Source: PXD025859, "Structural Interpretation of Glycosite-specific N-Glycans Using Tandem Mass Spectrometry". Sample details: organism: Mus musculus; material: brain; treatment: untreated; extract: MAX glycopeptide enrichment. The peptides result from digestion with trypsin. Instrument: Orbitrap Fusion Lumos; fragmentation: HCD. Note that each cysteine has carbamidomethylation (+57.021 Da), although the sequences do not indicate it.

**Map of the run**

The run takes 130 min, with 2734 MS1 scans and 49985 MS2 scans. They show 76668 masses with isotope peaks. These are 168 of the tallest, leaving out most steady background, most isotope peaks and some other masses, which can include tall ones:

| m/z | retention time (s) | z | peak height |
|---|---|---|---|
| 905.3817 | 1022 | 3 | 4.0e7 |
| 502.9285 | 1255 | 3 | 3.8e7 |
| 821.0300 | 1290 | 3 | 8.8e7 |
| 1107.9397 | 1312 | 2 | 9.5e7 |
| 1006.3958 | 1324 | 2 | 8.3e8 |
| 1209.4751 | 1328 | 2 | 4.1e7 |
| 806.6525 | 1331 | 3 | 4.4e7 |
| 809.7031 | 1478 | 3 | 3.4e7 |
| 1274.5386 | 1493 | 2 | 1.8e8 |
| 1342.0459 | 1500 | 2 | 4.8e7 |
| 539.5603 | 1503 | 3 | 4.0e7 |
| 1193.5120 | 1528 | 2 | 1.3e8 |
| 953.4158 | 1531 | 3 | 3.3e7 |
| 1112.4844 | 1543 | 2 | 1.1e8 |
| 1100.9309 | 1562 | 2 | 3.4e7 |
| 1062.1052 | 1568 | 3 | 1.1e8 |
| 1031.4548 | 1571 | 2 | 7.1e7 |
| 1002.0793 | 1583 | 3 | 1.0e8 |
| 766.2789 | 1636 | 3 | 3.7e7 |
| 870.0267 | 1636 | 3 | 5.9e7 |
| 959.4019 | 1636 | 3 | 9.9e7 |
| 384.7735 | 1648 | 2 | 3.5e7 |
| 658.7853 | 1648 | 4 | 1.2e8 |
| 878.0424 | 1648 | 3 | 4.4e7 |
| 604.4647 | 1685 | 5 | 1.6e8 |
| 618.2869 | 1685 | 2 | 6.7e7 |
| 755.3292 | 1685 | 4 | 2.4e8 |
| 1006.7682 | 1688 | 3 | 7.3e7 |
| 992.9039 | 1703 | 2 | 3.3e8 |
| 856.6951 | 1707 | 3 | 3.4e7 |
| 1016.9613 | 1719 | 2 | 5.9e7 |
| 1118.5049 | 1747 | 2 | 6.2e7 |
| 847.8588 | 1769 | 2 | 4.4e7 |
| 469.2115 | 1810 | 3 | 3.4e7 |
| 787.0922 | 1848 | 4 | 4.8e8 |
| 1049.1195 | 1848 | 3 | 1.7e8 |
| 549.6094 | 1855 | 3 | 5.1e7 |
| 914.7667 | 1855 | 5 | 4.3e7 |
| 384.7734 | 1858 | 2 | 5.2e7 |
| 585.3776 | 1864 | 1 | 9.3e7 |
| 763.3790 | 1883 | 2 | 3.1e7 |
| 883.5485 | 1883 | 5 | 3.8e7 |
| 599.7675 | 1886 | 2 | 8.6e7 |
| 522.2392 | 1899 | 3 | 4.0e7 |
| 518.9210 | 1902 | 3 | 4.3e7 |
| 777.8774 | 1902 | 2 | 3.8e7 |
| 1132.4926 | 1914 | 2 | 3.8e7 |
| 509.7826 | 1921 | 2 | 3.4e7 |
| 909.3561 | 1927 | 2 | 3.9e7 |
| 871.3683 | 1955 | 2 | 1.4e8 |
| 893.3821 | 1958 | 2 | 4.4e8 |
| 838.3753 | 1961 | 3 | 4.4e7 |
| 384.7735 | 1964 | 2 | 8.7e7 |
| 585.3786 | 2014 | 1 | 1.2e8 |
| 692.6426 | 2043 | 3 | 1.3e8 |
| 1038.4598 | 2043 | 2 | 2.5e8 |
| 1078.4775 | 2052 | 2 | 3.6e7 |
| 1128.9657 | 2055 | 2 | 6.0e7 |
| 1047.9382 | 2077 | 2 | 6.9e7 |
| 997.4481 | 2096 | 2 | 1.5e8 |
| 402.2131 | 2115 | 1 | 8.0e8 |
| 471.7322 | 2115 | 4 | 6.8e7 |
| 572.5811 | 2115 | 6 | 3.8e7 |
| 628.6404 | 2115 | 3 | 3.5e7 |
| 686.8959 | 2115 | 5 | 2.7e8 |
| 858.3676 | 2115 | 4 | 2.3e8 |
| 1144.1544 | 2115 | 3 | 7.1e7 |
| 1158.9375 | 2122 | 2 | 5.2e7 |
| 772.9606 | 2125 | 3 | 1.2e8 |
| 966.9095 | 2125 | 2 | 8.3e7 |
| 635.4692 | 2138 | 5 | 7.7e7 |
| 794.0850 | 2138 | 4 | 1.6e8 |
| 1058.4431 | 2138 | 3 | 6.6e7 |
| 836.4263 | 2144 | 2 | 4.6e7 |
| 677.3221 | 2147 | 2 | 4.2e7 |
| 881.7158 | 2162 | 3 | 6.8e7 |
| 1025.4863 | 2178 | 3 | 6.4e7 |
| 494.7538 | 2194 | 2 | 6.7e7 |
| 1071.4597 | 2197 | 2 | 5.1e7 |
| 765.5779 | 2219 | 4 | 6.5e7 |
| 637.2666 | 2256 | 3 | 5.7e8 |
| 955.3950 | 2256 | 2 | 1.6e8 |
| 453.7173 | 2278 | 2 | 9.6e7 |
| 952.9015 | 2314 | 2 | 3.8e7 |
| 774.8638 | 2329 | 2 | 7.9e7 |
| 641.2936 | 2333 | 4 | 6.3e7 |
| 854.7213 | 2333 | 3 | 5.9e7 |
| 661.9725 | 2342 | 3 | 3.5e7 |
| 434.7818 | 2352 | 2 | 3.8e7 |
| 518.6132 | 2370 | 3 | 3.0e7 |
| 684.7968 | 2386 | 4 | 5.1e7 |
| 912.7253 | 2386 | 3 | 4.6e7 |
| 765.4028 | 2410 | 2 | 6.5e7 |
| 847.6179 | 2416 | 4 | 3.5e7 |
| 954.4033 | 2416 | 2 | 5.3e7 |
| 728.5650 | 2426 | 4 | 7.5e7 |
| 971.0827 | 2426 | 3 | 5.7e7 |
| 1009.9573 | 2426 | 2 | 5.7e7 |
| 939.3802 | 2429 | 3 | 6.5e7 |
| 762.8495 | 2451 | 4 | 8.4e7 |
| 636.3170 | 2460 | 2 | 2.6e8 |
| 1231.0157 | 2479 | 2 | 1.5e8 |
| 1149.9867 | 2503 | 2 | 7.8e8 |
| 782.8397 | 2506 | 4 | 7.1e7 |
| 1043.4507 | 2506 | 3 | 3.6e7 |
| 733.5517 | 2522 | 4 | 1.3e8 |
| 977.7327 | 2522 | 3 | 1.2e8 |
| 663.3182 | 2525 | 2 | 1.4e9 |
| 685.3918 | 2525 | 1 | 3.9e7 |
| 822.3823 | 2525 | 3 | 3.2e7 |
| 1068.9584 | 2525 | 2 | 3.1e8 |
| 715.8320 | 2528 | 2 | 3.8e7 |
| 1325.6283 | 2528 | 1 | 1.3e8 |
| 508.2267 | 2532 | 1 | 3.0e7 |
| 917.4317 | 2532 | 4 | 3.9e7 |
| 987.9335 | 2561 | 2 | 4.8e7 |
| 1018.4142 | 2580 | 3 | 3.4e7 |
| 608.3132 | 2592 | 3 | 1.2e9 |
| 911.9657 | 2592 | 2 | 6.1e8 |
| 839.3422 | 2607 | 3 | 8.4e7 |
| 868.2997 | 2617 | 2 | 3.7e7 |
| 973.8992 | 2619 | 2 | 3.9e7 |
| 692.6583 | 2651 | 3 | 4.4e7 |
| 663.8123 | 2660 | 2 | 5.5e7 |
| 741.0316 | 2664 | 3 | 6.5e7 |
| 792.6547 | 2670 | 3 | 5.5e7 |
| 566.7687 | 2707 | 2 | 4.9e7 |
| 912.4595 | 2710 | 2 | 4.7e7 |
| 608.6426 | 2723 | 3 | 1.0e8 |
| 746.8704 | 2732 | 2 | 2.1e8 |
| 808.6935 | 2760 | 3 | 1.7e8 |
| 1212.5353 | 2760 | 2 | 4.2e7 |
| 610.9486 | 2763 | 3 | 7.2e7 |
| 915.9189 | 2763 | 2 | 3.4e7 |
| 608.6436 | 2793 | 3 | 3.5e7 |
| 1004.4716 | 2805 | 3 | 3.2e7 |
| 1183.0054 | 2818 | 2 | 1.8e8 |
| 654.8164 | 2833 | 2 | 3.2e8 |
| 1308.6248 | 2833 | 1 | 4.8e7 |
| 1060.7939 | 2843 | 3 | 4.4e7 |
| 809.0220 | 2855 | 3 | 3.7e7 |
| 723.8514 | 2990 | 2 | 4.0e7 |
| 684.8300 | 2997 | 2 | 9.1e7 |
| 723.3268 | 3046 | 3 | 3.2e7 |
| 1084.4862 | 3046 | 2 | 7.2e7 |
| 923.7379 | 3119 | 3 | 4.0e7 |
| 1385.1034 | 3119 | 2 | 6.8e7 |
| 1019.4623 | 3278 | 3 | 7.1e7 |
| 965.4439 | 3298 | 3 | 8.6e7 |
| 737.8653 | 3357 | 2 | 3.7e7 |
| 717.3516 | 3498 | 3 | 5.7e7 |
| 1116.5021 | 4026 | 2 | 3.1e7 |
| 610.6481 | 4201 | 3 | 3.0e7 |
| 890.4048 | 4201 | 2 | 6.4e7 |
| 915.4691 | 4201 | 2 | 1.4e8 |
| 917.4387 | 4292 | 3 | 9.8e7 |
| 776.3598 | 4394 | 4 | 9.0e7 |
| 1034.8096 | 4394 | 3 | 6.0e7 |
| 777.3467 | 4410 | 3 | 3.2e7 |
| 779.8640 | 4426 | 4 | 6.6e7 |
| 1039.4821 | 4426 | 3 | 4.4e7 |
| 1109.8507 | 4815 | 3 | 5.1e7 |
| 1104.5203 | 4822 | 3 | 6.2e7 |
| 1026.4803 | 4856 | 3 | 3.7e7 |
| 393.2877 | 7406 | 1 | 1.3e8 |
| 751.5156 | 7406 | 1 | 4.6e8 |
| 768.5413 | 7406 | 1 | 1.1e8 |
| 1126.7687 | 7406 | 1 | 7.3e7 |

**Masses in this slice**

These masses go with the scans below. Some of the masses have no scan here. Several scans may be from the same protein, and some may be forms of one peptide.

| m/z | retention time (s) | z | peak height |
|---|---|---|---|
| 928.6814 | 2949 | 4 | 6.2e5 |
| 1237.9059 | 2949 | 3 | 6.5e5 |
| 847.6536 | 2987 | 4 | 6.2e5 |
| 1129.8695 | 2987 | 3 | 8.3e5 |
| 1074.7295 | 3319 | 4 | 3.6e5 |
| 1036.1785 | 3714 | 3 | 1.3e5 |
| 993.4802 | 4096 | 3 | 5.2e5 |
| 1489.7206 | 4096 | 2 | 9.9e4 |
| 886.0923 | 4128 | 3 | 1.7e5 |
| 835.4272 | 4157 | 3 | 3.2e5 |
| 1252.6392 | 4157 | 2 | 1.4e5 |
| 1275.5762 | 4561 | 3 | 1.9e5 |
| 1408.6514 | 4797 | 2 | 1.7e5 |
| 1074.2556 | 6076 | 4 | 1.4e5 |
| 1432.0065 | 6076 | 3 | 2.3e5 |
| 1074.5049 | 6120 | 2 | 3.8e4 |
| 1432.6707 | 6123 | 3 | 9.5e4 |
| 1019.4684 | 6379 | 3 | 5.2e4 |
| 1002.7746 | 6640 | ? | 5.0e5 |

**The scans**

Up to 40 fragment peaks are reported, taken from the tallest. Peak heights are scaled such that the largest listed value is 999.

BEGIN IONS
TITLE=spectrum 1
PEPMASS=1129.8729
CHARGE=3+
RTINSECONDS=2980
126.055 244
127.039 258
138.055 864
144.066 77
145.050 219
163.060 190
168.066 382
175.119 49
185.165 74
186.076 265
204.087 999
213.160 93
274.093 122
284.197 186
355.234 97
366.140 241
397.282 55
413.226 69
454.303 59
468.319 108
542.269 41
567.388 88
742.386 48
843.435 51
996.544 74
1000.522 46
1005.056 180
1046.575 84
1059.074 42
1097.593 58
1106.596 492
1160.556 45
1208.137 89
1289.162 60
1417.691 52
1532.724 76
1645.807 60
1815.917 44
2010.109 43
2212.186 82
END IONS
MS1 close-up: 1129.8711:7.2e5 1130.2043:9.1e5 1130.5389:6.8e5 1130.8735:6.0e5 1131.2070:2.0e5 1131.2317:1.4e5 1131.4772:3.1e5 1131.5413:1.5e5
Leading candidate: LVAIAVIDEKNTSLEHTR plus an N-glycan near 1379 Da; its composition is open
Reliability: 90%
Ions assigned: 138.06 is HexNAc fragment | 144.07 is HexNAc fragment | 168.07 is HexNAc-2H2O | 175.12 is y_1 | 185.17 is a_2 | 186.08 is HexNAc-H2O | 204.09 is HexNAc | 213.16 is b_2 | 284.20 is b_3 | 355.23 is internal VAIA | 366.14 is HexHexNAc | 397.28 is b_4 | 413.23 is y_3 | 468.32 is b_5 | 542.27 is y_4 | 567.39 is b_6 | 742.39 is y_6 | 843.44 is y_7 | 1005.06 is Y0++ | 1106.60 is Y1++ | 1208.14 is Y2++ | 1289.16 is Y3++ | 2212.19 is Y1

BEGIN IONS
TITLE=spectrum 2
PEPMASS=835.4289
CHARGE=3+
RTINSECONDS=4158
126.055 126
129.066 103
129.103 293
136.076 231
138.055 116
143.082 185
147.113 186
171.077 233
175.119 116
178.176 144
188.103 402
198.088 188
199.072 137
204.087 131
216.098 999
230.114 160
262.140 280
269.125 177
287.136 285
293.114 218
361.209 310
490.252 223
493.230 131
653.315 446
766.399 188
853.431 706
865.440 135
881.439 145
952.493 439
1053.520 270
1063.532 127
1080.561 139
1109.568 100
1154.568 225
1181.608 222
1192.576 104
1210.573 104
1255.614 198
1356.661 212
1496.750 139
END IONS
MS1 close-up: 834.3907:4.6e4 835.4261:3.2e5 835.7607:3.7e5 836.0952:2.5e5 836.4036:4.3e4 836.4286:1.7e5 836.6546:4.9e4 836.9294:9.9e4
Leading candidate: NTALETLHQN[+0.9840]SITQVSIYEVDK
Reliability: 90%
Close rivals: NTALETLHQ[+0.9840]NSITQVSIYEVDK - 5%
Ions assigned for the leading candidate: 129.10 is y_1-H2O | 136.08 is Y immonium | 147.11 is y_1 | 188.10 is a_2 | 198.09 is b_2-H2O | 199.07 is b_2-NH3 | 216.10 is b_2 | 230.11 is internal TQ | 262.14 is y_2 | 269.13 is b_3-H2O | 287.14 is b_3 | 293.11 is internal YE | 361.21 is y_3 | 490.25 is y_4 | 493.23 is internal SIYE | 653.32 is y_5 | 766.40 is y_6 | 853.43 is y_7 | 881.44 is y_15++ | 952.49 is y_8 | 1063.53 is y_9-NH3 | 1080.56 is y_9 | 1109.57 is y_19++ | 1181.61 is y_10 | 1210.57 is b_11 | 1496.75 is y_13

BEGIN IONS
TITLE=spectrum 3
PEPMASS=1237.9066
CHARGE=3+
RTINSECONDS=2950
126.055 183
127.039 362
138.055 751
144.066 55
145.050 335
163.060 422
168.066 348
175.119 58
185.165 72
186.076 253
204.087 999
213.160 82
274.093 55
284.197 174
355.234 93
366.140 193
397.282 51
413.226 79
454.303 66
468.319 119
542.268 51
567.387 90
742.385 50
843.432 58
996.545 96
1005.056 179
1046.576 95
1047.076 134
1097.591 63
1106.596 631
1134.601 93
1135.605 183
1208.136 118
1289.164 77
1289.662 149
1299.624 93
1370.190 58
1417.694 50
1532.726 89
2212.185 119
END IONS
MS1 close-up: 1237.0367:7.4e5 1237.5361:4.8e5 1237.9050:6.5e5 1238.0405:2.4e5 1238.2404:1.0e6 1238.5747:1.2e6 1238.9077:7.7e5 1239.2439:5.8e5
Leading candidate: LVAIAVIDEKNTSLEHTR, glycosylated (about 1703 Da of glycan, composition uncertain)
Reliability: 90%
Ions assigned: 138.06 is HexNAc fragment | 144.07 is HexNAc fragment | 168.07 is HexNAc-2H2O | 175.12 is y_1 | 185.17 is a_2 | 186.08 is HexNAc-H2O | 204.09 is HexNAc | 213.16 is b_2 | 284.20 is b_3 | 355.23 is internal VAIA | 366.14 is HexHexNAc | 397.28 is b_4 | 413.23 is y_3 | 468.32 is b_5 | 542.27 is y_4 | 567.39 is b_6 | 742.39 is y_6 | 843.43 is y_7 | 1005.06 is Y0++ | 1106.60 is Y1++ | 1208.14 is Y2++ | 1289.16 is Y3++ | 1289.66 is Y3++ 13C | 1370.19 is Y4++ | 2212.19 is Y1

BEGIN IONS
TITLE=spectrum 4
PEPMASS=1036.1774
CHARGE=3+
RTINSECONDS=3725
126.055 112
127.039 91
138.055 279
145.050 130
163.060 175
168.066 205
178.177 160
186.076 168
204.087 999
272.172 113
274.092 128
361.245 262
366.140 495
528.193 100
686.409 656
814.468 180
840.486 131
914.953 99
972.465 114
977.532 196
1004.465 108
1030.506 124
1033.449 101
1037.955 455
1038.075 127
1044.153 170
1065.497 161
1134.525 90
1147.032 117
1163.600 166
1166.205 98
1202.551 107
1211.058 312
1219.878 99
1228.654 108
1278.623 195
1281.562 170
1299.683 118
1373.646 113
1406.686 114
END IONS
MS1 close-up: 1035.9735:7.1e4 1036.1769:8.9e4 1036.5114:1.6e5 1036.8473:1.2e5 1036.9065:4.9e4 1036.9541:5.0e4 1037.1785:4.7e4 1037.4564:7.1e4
Leading candidate: KILEENITSAEASGEQQDGEYQPEVTLK
Reliability: 90%
Ions assigned: 361.25 is y_3 | 686.41 is y_6 | 814.47 is y_7 | 840.49 is b_7 | 914.95 is b_17++ | 972.47 is b_18++ | 977.53 is y_8 | 1004.47 is y_18++ | 1030.51 is p-NH3+++ | 1065.50 is b_20++ | 1147.03 is b_21++ | 1163.60 is y_10 | 1202.55 is b_22-NH3++ | 1211.06 is b_22++ | 1228.65 is b_11 | 1278.62 is y_11 | 1299.68 is b_12 | 1373.65 is b_25++ | 1406.69 is y_12

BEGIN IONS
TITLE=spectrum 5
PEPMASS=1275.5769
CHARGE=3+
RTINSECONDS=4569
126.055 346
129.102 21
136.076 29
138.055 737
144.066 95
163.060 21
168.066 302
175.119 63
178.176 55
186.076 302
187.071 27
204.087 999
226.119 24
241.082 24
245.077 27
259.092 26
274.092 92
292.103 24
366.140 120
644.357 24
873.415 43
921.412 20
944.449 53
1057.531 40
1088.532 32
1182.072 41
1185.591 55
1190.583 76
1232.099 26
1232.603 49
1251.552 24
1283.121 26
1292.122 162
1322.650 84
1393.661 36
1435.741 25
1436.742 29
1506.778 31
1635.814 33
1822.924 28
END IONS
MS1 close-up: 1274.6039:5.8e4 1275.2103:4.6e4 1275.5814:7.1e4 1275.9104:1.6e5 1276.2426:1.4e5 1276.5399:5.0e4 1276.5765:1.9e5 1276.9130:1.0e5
Leading candidate: SGNATQSVEALHQLASSYFVDR, glycosylated (about 1445 Da of glycan, composition uncertain)
Reliability: 90%
Ions assigned: 136.08 is Y immonium | 138.06 is HexNAc fragment | 144.07 is HexNAc fragment | 168.07 is HexNAc-2H2O | 175.12 is y_1 | 186.08 is HexNAc-H2O | 204.09 is HexNAc | 366.14 is HexHexNAc | 873.42 is y_7 | 944.45 is y_8 | 1057.53 is y_9 | 1185.59 is y_10 | 1190.58 is Y0++ | 1292.12 is Y1++ | 1322.65 is y_11 | 1393.66 is Y2++ | 1435.74 is y_12 | 1436.74 is y_12 13C | 1506.78 is y_13 | 1635.81 is y_14

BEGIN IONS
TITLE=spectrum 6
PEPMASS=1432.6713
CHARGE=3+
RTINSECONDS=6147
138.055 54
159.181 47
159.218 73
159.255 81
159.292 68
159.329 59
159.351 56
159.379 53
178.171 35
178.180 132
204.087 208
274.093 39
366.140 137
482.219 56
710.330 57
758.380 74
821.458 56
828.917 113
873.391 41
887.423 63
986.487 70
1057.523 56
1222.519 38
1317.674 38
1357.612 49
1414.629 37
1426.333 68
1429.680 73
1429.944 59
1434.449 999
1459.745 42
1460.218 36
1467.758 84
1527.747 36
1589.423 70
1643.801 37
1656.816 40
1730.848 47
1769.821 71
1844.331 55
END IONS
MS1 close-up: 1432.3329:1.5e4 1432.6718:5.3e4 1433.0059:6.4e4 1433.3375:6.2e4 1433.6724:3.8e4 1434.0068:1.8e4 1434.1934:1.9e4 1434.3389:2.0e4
Leading candidate: EMQENDASMQNVVFDYLHATAFQGTPLAQ[+0.9840]AVEGPSENVR selected as M+1
Reliability: 55%
Ions assigned: 758.38 is y_7 | 887.42 is y_8 | 986.49 is y_9 | 1057.52 is y_10 | 1414.63 is b_25++ | 1426.33 is p-H2O+++ | 1459.75 is y_27++ | 1467.76 is y_14 | 1730.85 is y_32-NH3++

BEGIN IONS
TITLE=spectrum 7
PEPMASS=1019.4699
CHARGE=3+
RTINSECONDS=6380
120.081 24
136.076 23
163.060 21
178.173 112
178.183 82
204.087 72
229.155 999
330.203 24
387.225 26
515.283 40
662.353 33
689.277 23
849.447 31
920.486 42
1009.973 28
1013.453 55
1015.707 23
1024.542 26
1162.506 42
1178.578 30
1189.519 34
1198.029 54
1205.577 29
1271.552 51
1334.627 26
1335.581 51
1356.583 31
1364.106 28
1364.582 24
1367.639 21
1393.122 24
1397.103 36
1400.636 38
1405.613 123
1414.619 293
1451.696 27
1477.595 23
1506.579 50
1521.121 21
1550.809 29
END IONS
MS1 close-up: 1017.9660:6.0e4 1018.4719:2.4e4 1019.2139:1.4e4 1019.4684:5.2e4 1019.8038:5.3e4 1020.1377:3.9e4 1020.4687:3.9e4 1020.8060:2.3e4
Leading candidate: EMQENDASMQNVVFDYLHATAFQGTPL
Reliability: 90%
Ions assigned: 120.08 is F immonium | 136.08 is Y immonium | 229.16 is y_2 | 330.20 is y_3 | 387.23 is y_4 | 515.28 is y_5 | 662.35 is y_6 | 1013.45 is p-H2O+++ | 1162.51 is b_20++ | 1189.52 is b_21-NH3++ | 1198.03 is b_21++ | 1271.55 is b_22++ | 1334.63 is y_24++ | 1335.58 is b_23++ | 1364.11 is b_24++ | 1405.61 is b_25-H2O++ | 1414.62 is b_25++

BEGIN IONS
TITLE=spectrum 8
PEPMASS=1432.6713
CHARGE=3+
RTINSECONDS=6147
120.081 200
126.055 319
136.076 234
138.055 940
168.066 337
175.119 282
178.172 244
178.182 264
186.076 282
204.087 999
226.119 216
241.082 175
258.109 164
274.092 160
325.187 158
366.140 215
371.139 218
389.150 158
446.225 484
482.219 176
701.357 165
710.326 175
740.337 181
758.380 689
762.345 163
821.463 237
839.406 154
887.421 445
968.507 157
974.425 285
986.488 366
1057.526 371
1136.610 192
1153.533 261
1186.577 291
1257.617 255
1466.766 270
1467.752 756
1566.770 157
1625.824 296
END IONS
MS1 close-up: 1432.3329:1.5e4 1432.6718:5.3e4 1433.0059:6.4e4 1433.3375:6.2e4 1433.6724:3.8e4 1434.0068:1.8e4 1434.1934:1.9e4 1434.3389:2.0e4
Leading candidate: EMQENDASMQNVVFDYLHATAFQGTPLAQ[+0.9840]AVEGPSENVR selected as M+1
Reliability: 55%
Close rivals: EMQENDASMQN[+0.9840]VVFDYLHATAFQGTPLAQ[+0.9840]AVEGPSENVR - 15%; EMQENDASMQNVVFDYLHATAFQ[+0.9840]GTPLAQ[+0.9840]AVEGPSENVR - 10%
Ions assigned for the leading candidate: 120.08 is F immonium | 136.08 is Y immonium | 175.12 is y_1 | 371.14 is b_3-H2O | 389.15 is b_3 | 701.36 is y_6 | 758.38 is y_7 | 887.42 is y_8 | 986.49 is y_9 | 1057.53 is y_10 | 1186.58 is y_11 | 1257.62 is y_12 | 1467.75 is y_14 | 1625.82 is y_16

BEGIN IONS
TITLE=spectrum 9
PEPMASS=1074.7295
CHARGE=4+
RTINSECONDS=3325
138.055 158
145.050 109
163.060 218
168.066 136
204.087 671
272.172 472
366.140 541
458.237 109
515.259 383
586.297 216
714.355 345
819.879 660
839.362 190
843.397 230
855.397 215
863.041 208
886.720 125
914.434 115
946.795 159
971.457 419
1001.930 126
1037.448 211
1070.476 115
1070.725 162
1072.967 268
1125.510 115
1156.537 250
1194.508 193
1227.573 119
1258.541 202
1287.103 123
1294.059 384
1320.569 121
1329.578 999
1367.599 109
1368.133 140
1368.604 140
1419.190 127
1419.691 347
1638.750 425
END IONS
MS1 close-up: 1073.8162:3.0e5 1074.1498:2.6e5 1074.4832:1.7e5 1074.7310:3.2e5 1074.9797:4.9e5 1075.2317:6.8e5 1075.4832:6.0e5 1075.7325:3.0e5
Leading candidate: SPTSTNSSVHTGSDVEQDPEKKAPSSHFSASEESMDFLDK
Reliability: 60%
Ions assigned: 843.40 is b_9-H2O | 855.40 is y_7 | 1070.48 is p-NH3++++ | 1070.73 is p-NH3++++ 13C | 1156.54 is b_12

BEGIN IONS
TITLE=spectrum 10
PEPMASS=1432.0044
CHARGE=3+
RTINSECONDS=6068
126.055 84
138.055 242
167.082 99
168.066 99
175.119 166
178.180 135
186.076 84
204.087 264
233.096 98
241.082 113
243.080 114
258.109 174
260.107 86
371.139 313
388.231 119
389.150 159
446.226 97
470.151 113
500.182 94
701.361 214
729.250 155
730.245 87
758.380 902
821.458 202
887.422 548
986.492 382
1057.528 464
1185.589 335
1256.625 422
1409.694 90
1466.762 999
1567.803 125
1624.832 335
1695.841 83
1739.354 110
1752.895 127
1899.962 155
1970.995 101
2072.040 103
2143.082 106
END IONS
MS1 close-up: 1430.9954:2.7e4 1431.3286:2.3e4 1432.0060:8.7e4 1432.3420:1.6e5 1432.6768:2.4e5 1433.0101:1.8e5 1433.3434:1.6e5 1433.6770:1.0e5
Against scan 7, this peptide measures about 1237.60 Da heavier. Shifted by that mass: scan 7's y_2 to 1466.76 (y_14 here), y_3 to 1567.80 (y_15 here), y_4 to 1624.83 (y_16 here), y_5 to 1752.90 (y_17 here), y_6 to 1899.96 (y_18 here).
Leading candidate: EMQENDASMQNVVFDYLHATAFQGTPLAQAVEGPSENVR
Reliability: 98%
Ions assigned: 175.12 is y_1 | 233.10 is a_2 | 243.08 is b_2-H2O | 258.11 is internal QE | 260.11 is internal MQ | 371.14 is b_3-H2O | 388.23 is y_3 | 389.15 is b_3 | 500.18 is b_4-H2O | 701.36 is y_6 | 729.25 is b_6-H2O | 758.38 is y_7 | 887.42 is y_8 | 986.49 is y_9 | 1057.53 is y_10 | 1185.59 is y_11 | 1256.63 is y_12 | 1409.69 is y_26++ | 1466.76 is y_14 | 1567.80 is y_15 | 1624.83 is y_16 | 1752.90 is y_17 | 1899.96 is y_18 | 1971.00 is y_19 | 2072.04 is y_20 | 2143.08 is y_21

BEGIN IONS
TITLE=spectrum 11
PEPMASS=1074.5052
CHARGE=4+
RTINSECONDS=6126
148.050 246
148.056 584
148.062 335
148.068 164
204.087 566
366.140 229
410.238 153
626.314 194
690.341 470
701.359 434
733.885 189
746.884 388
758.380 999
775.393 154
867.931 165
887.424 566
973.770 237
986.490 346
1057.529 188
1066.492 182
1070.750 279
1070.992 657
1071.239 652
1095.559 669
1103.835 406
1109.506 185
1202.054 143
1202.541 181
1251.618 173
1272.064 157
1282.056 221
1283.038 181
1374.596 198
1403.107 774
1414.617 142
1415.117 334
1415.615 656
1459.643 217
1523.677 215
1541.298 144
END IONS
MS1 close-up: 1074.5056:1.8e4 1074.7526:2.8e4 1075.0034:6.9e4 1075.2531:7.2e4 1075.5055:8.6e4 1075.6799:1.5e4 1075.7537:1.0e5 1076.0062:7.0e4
Leading candidate: EMQENDASMQNVVFDYLHATAFQGTPLAQAVEGPSENVR selected as M+1
Reliability: 45%
Ions assigned: 410.24 is internal PLAQ | 701.36 is y_6 | 733.89 is y_14++ | 758.38 is y_7 | 887.42 is y_8 | 986.49 is y_9 | 1057.53 is y_10 | 1414.62 is b_25++ | 1415.12 is b_25++ 13C | 1415.62 is b_25++ 13C2

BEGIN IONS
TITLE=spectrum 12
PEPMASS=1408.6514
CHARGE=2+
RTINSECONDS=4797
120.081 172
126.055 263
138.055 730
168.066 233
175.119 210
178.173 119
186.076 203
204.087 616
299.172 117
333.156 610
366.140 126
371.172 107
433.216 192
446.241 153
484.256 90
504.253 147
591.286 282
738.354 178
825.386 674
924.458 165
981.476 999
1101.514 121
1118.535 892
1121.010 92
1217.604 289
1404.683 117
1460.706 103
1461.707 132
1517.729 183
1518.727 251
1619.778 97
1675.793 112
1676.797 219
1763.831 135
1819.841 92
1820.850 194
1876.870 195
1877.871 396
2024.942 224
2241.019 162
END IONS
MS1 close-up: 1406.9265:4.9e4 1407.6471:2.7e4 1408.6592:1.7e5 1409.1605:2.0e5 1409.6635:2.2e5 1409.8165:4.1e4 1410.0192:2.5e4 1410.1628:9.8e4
Leading candidate: FGQLMSEFGGSGTGGWVHGVSFSASGNR
Reliability: 99%
Ions assigned: 120.08 is F immonium | 175.12 is y_1 | 299.17 is internal GQL | 333.16 is b_3 | 433.22 is y_4 | 446.24 is b_4 | 504.25 is y_5 | 591.29 is y_6 | 738.35 is y_7 | 825.39 is y_8 | 924.46 is y_9 | 981.48 is y_10 | 1101.51 is y_11-NH3 | 1118.54 is y_11 | 1217.60 is y_12 | 1460.71 is y_14 | 1461.71 is y_14 13C | 1517.73 is y_15 | 1518.73 is y_15 13C | 1675.79 is y_17 | 1676.80 is y_17 13C | 1819.84 is y_19 | 1820.85 is y_19 13C | 1876.87 is y_20 | 1877.87 is y_20 13C

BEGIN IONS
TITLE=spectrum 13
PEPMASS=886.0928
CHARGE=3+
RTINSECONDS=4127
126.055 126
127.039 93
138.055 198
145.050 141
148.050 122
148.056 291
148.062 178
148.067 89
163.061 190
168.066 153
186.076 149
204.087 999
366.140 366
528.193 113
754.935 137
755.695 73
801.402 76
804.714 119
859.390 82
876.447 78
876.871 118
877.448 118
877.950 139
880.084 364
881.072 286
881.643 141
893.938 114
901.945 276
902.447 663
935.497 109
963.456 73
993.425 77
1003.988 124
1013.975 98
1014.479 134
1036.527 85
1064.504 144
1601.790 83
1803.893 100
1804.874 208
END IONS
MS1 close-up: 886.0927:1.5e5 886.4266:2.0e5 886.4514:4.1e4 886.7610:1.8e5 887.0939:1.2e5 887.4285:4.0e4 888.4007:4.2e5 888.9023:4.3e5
Leading candidate: MLFHTTSLCFVCSHFAAGQSQVK
Reliability: 60%
Ions assigned: 755.70 is y_20+++ | 804.71 is y_21+++ | 880.08 is p-H2O+++ | 935.50 is y_9 | 963.46 is y_17++ | 1013.98 is y_18++ | 1014.48 is y_18++ 13C | 1064.50 is y_19++

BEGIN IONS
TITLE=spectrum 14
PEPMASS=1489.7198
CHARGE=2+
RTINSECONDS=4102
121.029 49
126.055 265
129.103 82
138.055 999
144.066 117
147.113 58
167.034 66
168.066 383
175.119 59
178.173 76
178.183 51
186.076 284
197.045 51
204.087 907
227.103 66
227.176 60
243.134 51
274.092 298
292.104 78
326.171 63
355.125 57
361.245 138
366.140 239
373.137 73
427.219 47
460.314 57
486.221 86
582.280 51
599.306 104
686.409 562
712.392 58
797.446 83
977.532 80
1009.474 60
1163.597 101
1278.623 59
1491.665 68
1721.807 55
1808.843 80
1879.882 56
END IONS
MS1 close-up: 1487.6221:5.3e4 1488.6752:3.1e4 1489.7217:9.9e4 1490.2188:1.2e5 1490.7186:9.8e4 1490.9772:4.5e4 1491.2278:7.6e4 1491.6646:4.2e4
Compared with scan 4, this peptide measures about 128.09 Da lighter. Shared peaks include that scan's y_3, y_6, y_8, y_10 and y_11. Moved by the same mass: that scan's b_7 to 712.39 (b_6 here).
Leading candidate: ILEENITSAEASGEQQDGEYQPEVTLK
Reliability: 90%
Ions assigned: 129.10 is y_1-H2O | 147.11 is y_1 | 227.18 is b_2 | 326.17 is internal PEV | 355.13 is internal EEN-H2O | 361.25 is y_3 | 373.14 is internal EEN | 427.22 is internal PEVT | 460.31 is y_4 | 486.22 is internal LEEN | 582.28 is b_5-NH3 | 599.31 is b_5 | 686.41 is y_6 | 712.39 is b_6 | 797.45 is y_7-NH3 | 977.53 is y_8 | 1163.60 is y_10 | 1278.62 is y_11

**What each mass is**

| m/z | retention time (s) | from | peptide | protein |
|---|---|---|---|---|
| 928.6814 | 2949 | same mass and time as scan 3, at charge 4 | LVAIAVIDEKNTSLEHTR carrying about 1703 Da of N-glycan of unsettled composition | Tmx3 |
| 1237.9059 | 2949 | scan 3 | LVAIAVIDEKNTSLEHTR, glycosylated (about 1703 Da of glycan, composition uncertain) | Tmx3 |
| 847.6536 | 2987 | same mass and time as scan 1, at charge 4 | LVAIAVIDEKNTSLEHTR, glycosylated (about 1379 Da of glycan, composition uncertain) | Tmx3 |
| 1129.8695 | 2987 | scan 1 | LVAIAVIDEKNTSLEHTR with an N-glycan of about 1379 Da, composition not settled | Tmx3 |
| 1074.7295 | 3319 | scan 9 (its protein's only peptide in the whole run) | SPTSTNSSVHTGSDVEQDPEKKAPSSHFSASEESMDFLDK (uncertain) | Zmynd8, if the peptide is right (rests on one peptide) |
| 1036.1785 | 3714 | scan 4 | KILEENITSAEASGEQQDGEYQPEVTLK | Srpk2 |
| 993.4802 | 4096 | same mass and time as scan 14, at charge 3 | ILEENITSAEASGEQQDGEYQPEVTLK | Srpk2 |
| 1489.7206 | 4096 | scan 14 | ILEENITSAEASGEQQDGEYQPEVTLK | Srpk2 |
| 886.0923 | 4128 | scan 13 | MLFHTTSLCFVCSHFAAGQSQVK (uncertain) | Synj1, if the peptide is right |
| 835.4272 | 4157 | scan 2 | NTALETLHQN[+0.9840]SITQVSIYEVDK (site uncertain) | Arpc1a |
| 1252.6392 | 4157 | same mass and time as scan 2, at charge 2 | NTALETLHQN[+0.9840]SITQVSIYEVDK (site uncertain) | Arpc1a |
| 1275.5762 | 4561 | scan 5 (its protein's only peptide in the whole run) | SGNATQSVEALHQLASSYFVDR, glycosylated (about 1445 Da of glycan, composition uncertain) | Brinp1 (rests on one peptide) |
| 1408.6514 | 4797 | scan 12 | FGQLMSEFGGSGTGGWVHGVSFSASGNR | Arpc1a |
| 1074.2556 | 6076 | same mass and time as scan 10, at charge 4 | EMQENDASMQNVVFDYLHATAFQGTPLAQAVEGPSENVR | Uqcrc1 |
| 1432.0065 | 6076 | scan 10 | EMQENDASMQNVVFDYLHATAFQGTPLAQAVEGPSENVR | Uqcrc1 |
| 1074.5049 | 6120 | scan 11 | EMQENDASMQNVVFDYLHATAFQGTPLAQAVEGPSENVR selected as M+1 (only a guess) | Uqcrc1, if the peptide is right |
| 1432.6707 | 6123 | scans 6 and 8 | EMQENDASMQNVVFDYLHATAFQGTPLAQ[+0.9840]AVEGPSENVR selected as M+1 (uncertain) | Uqcrc1, if the peptide is right |
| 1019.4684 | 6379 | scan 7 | EMQENDASMQNVVFDYLHATAFQGTPL | Uqcrc1 |
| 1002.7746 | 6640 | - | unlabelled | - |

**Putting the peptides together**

- Scans 2 and 12: 2 peptides of Actin-related protein 2/3 complex subunit 1A (Arpc1a, Q9R0Q6). These scans cover residues 191-218 and 316-337 of its 370 residues.
- Scans 4 and 14: 2 peptides of SRSF protein kinase 2 (Srpk2, A0A0R4J124). These scans cover residues 298-325 of its 682 residues.
- Scans 7 and 10: 2 peptides of Cytochrome b-c1 complex subunit 1, mitochondrial (Uqcrc1, Q9CZ13). These scans cover residues 171-209 of its 480 residues. Scans 6, 8 and 11 may belong here too.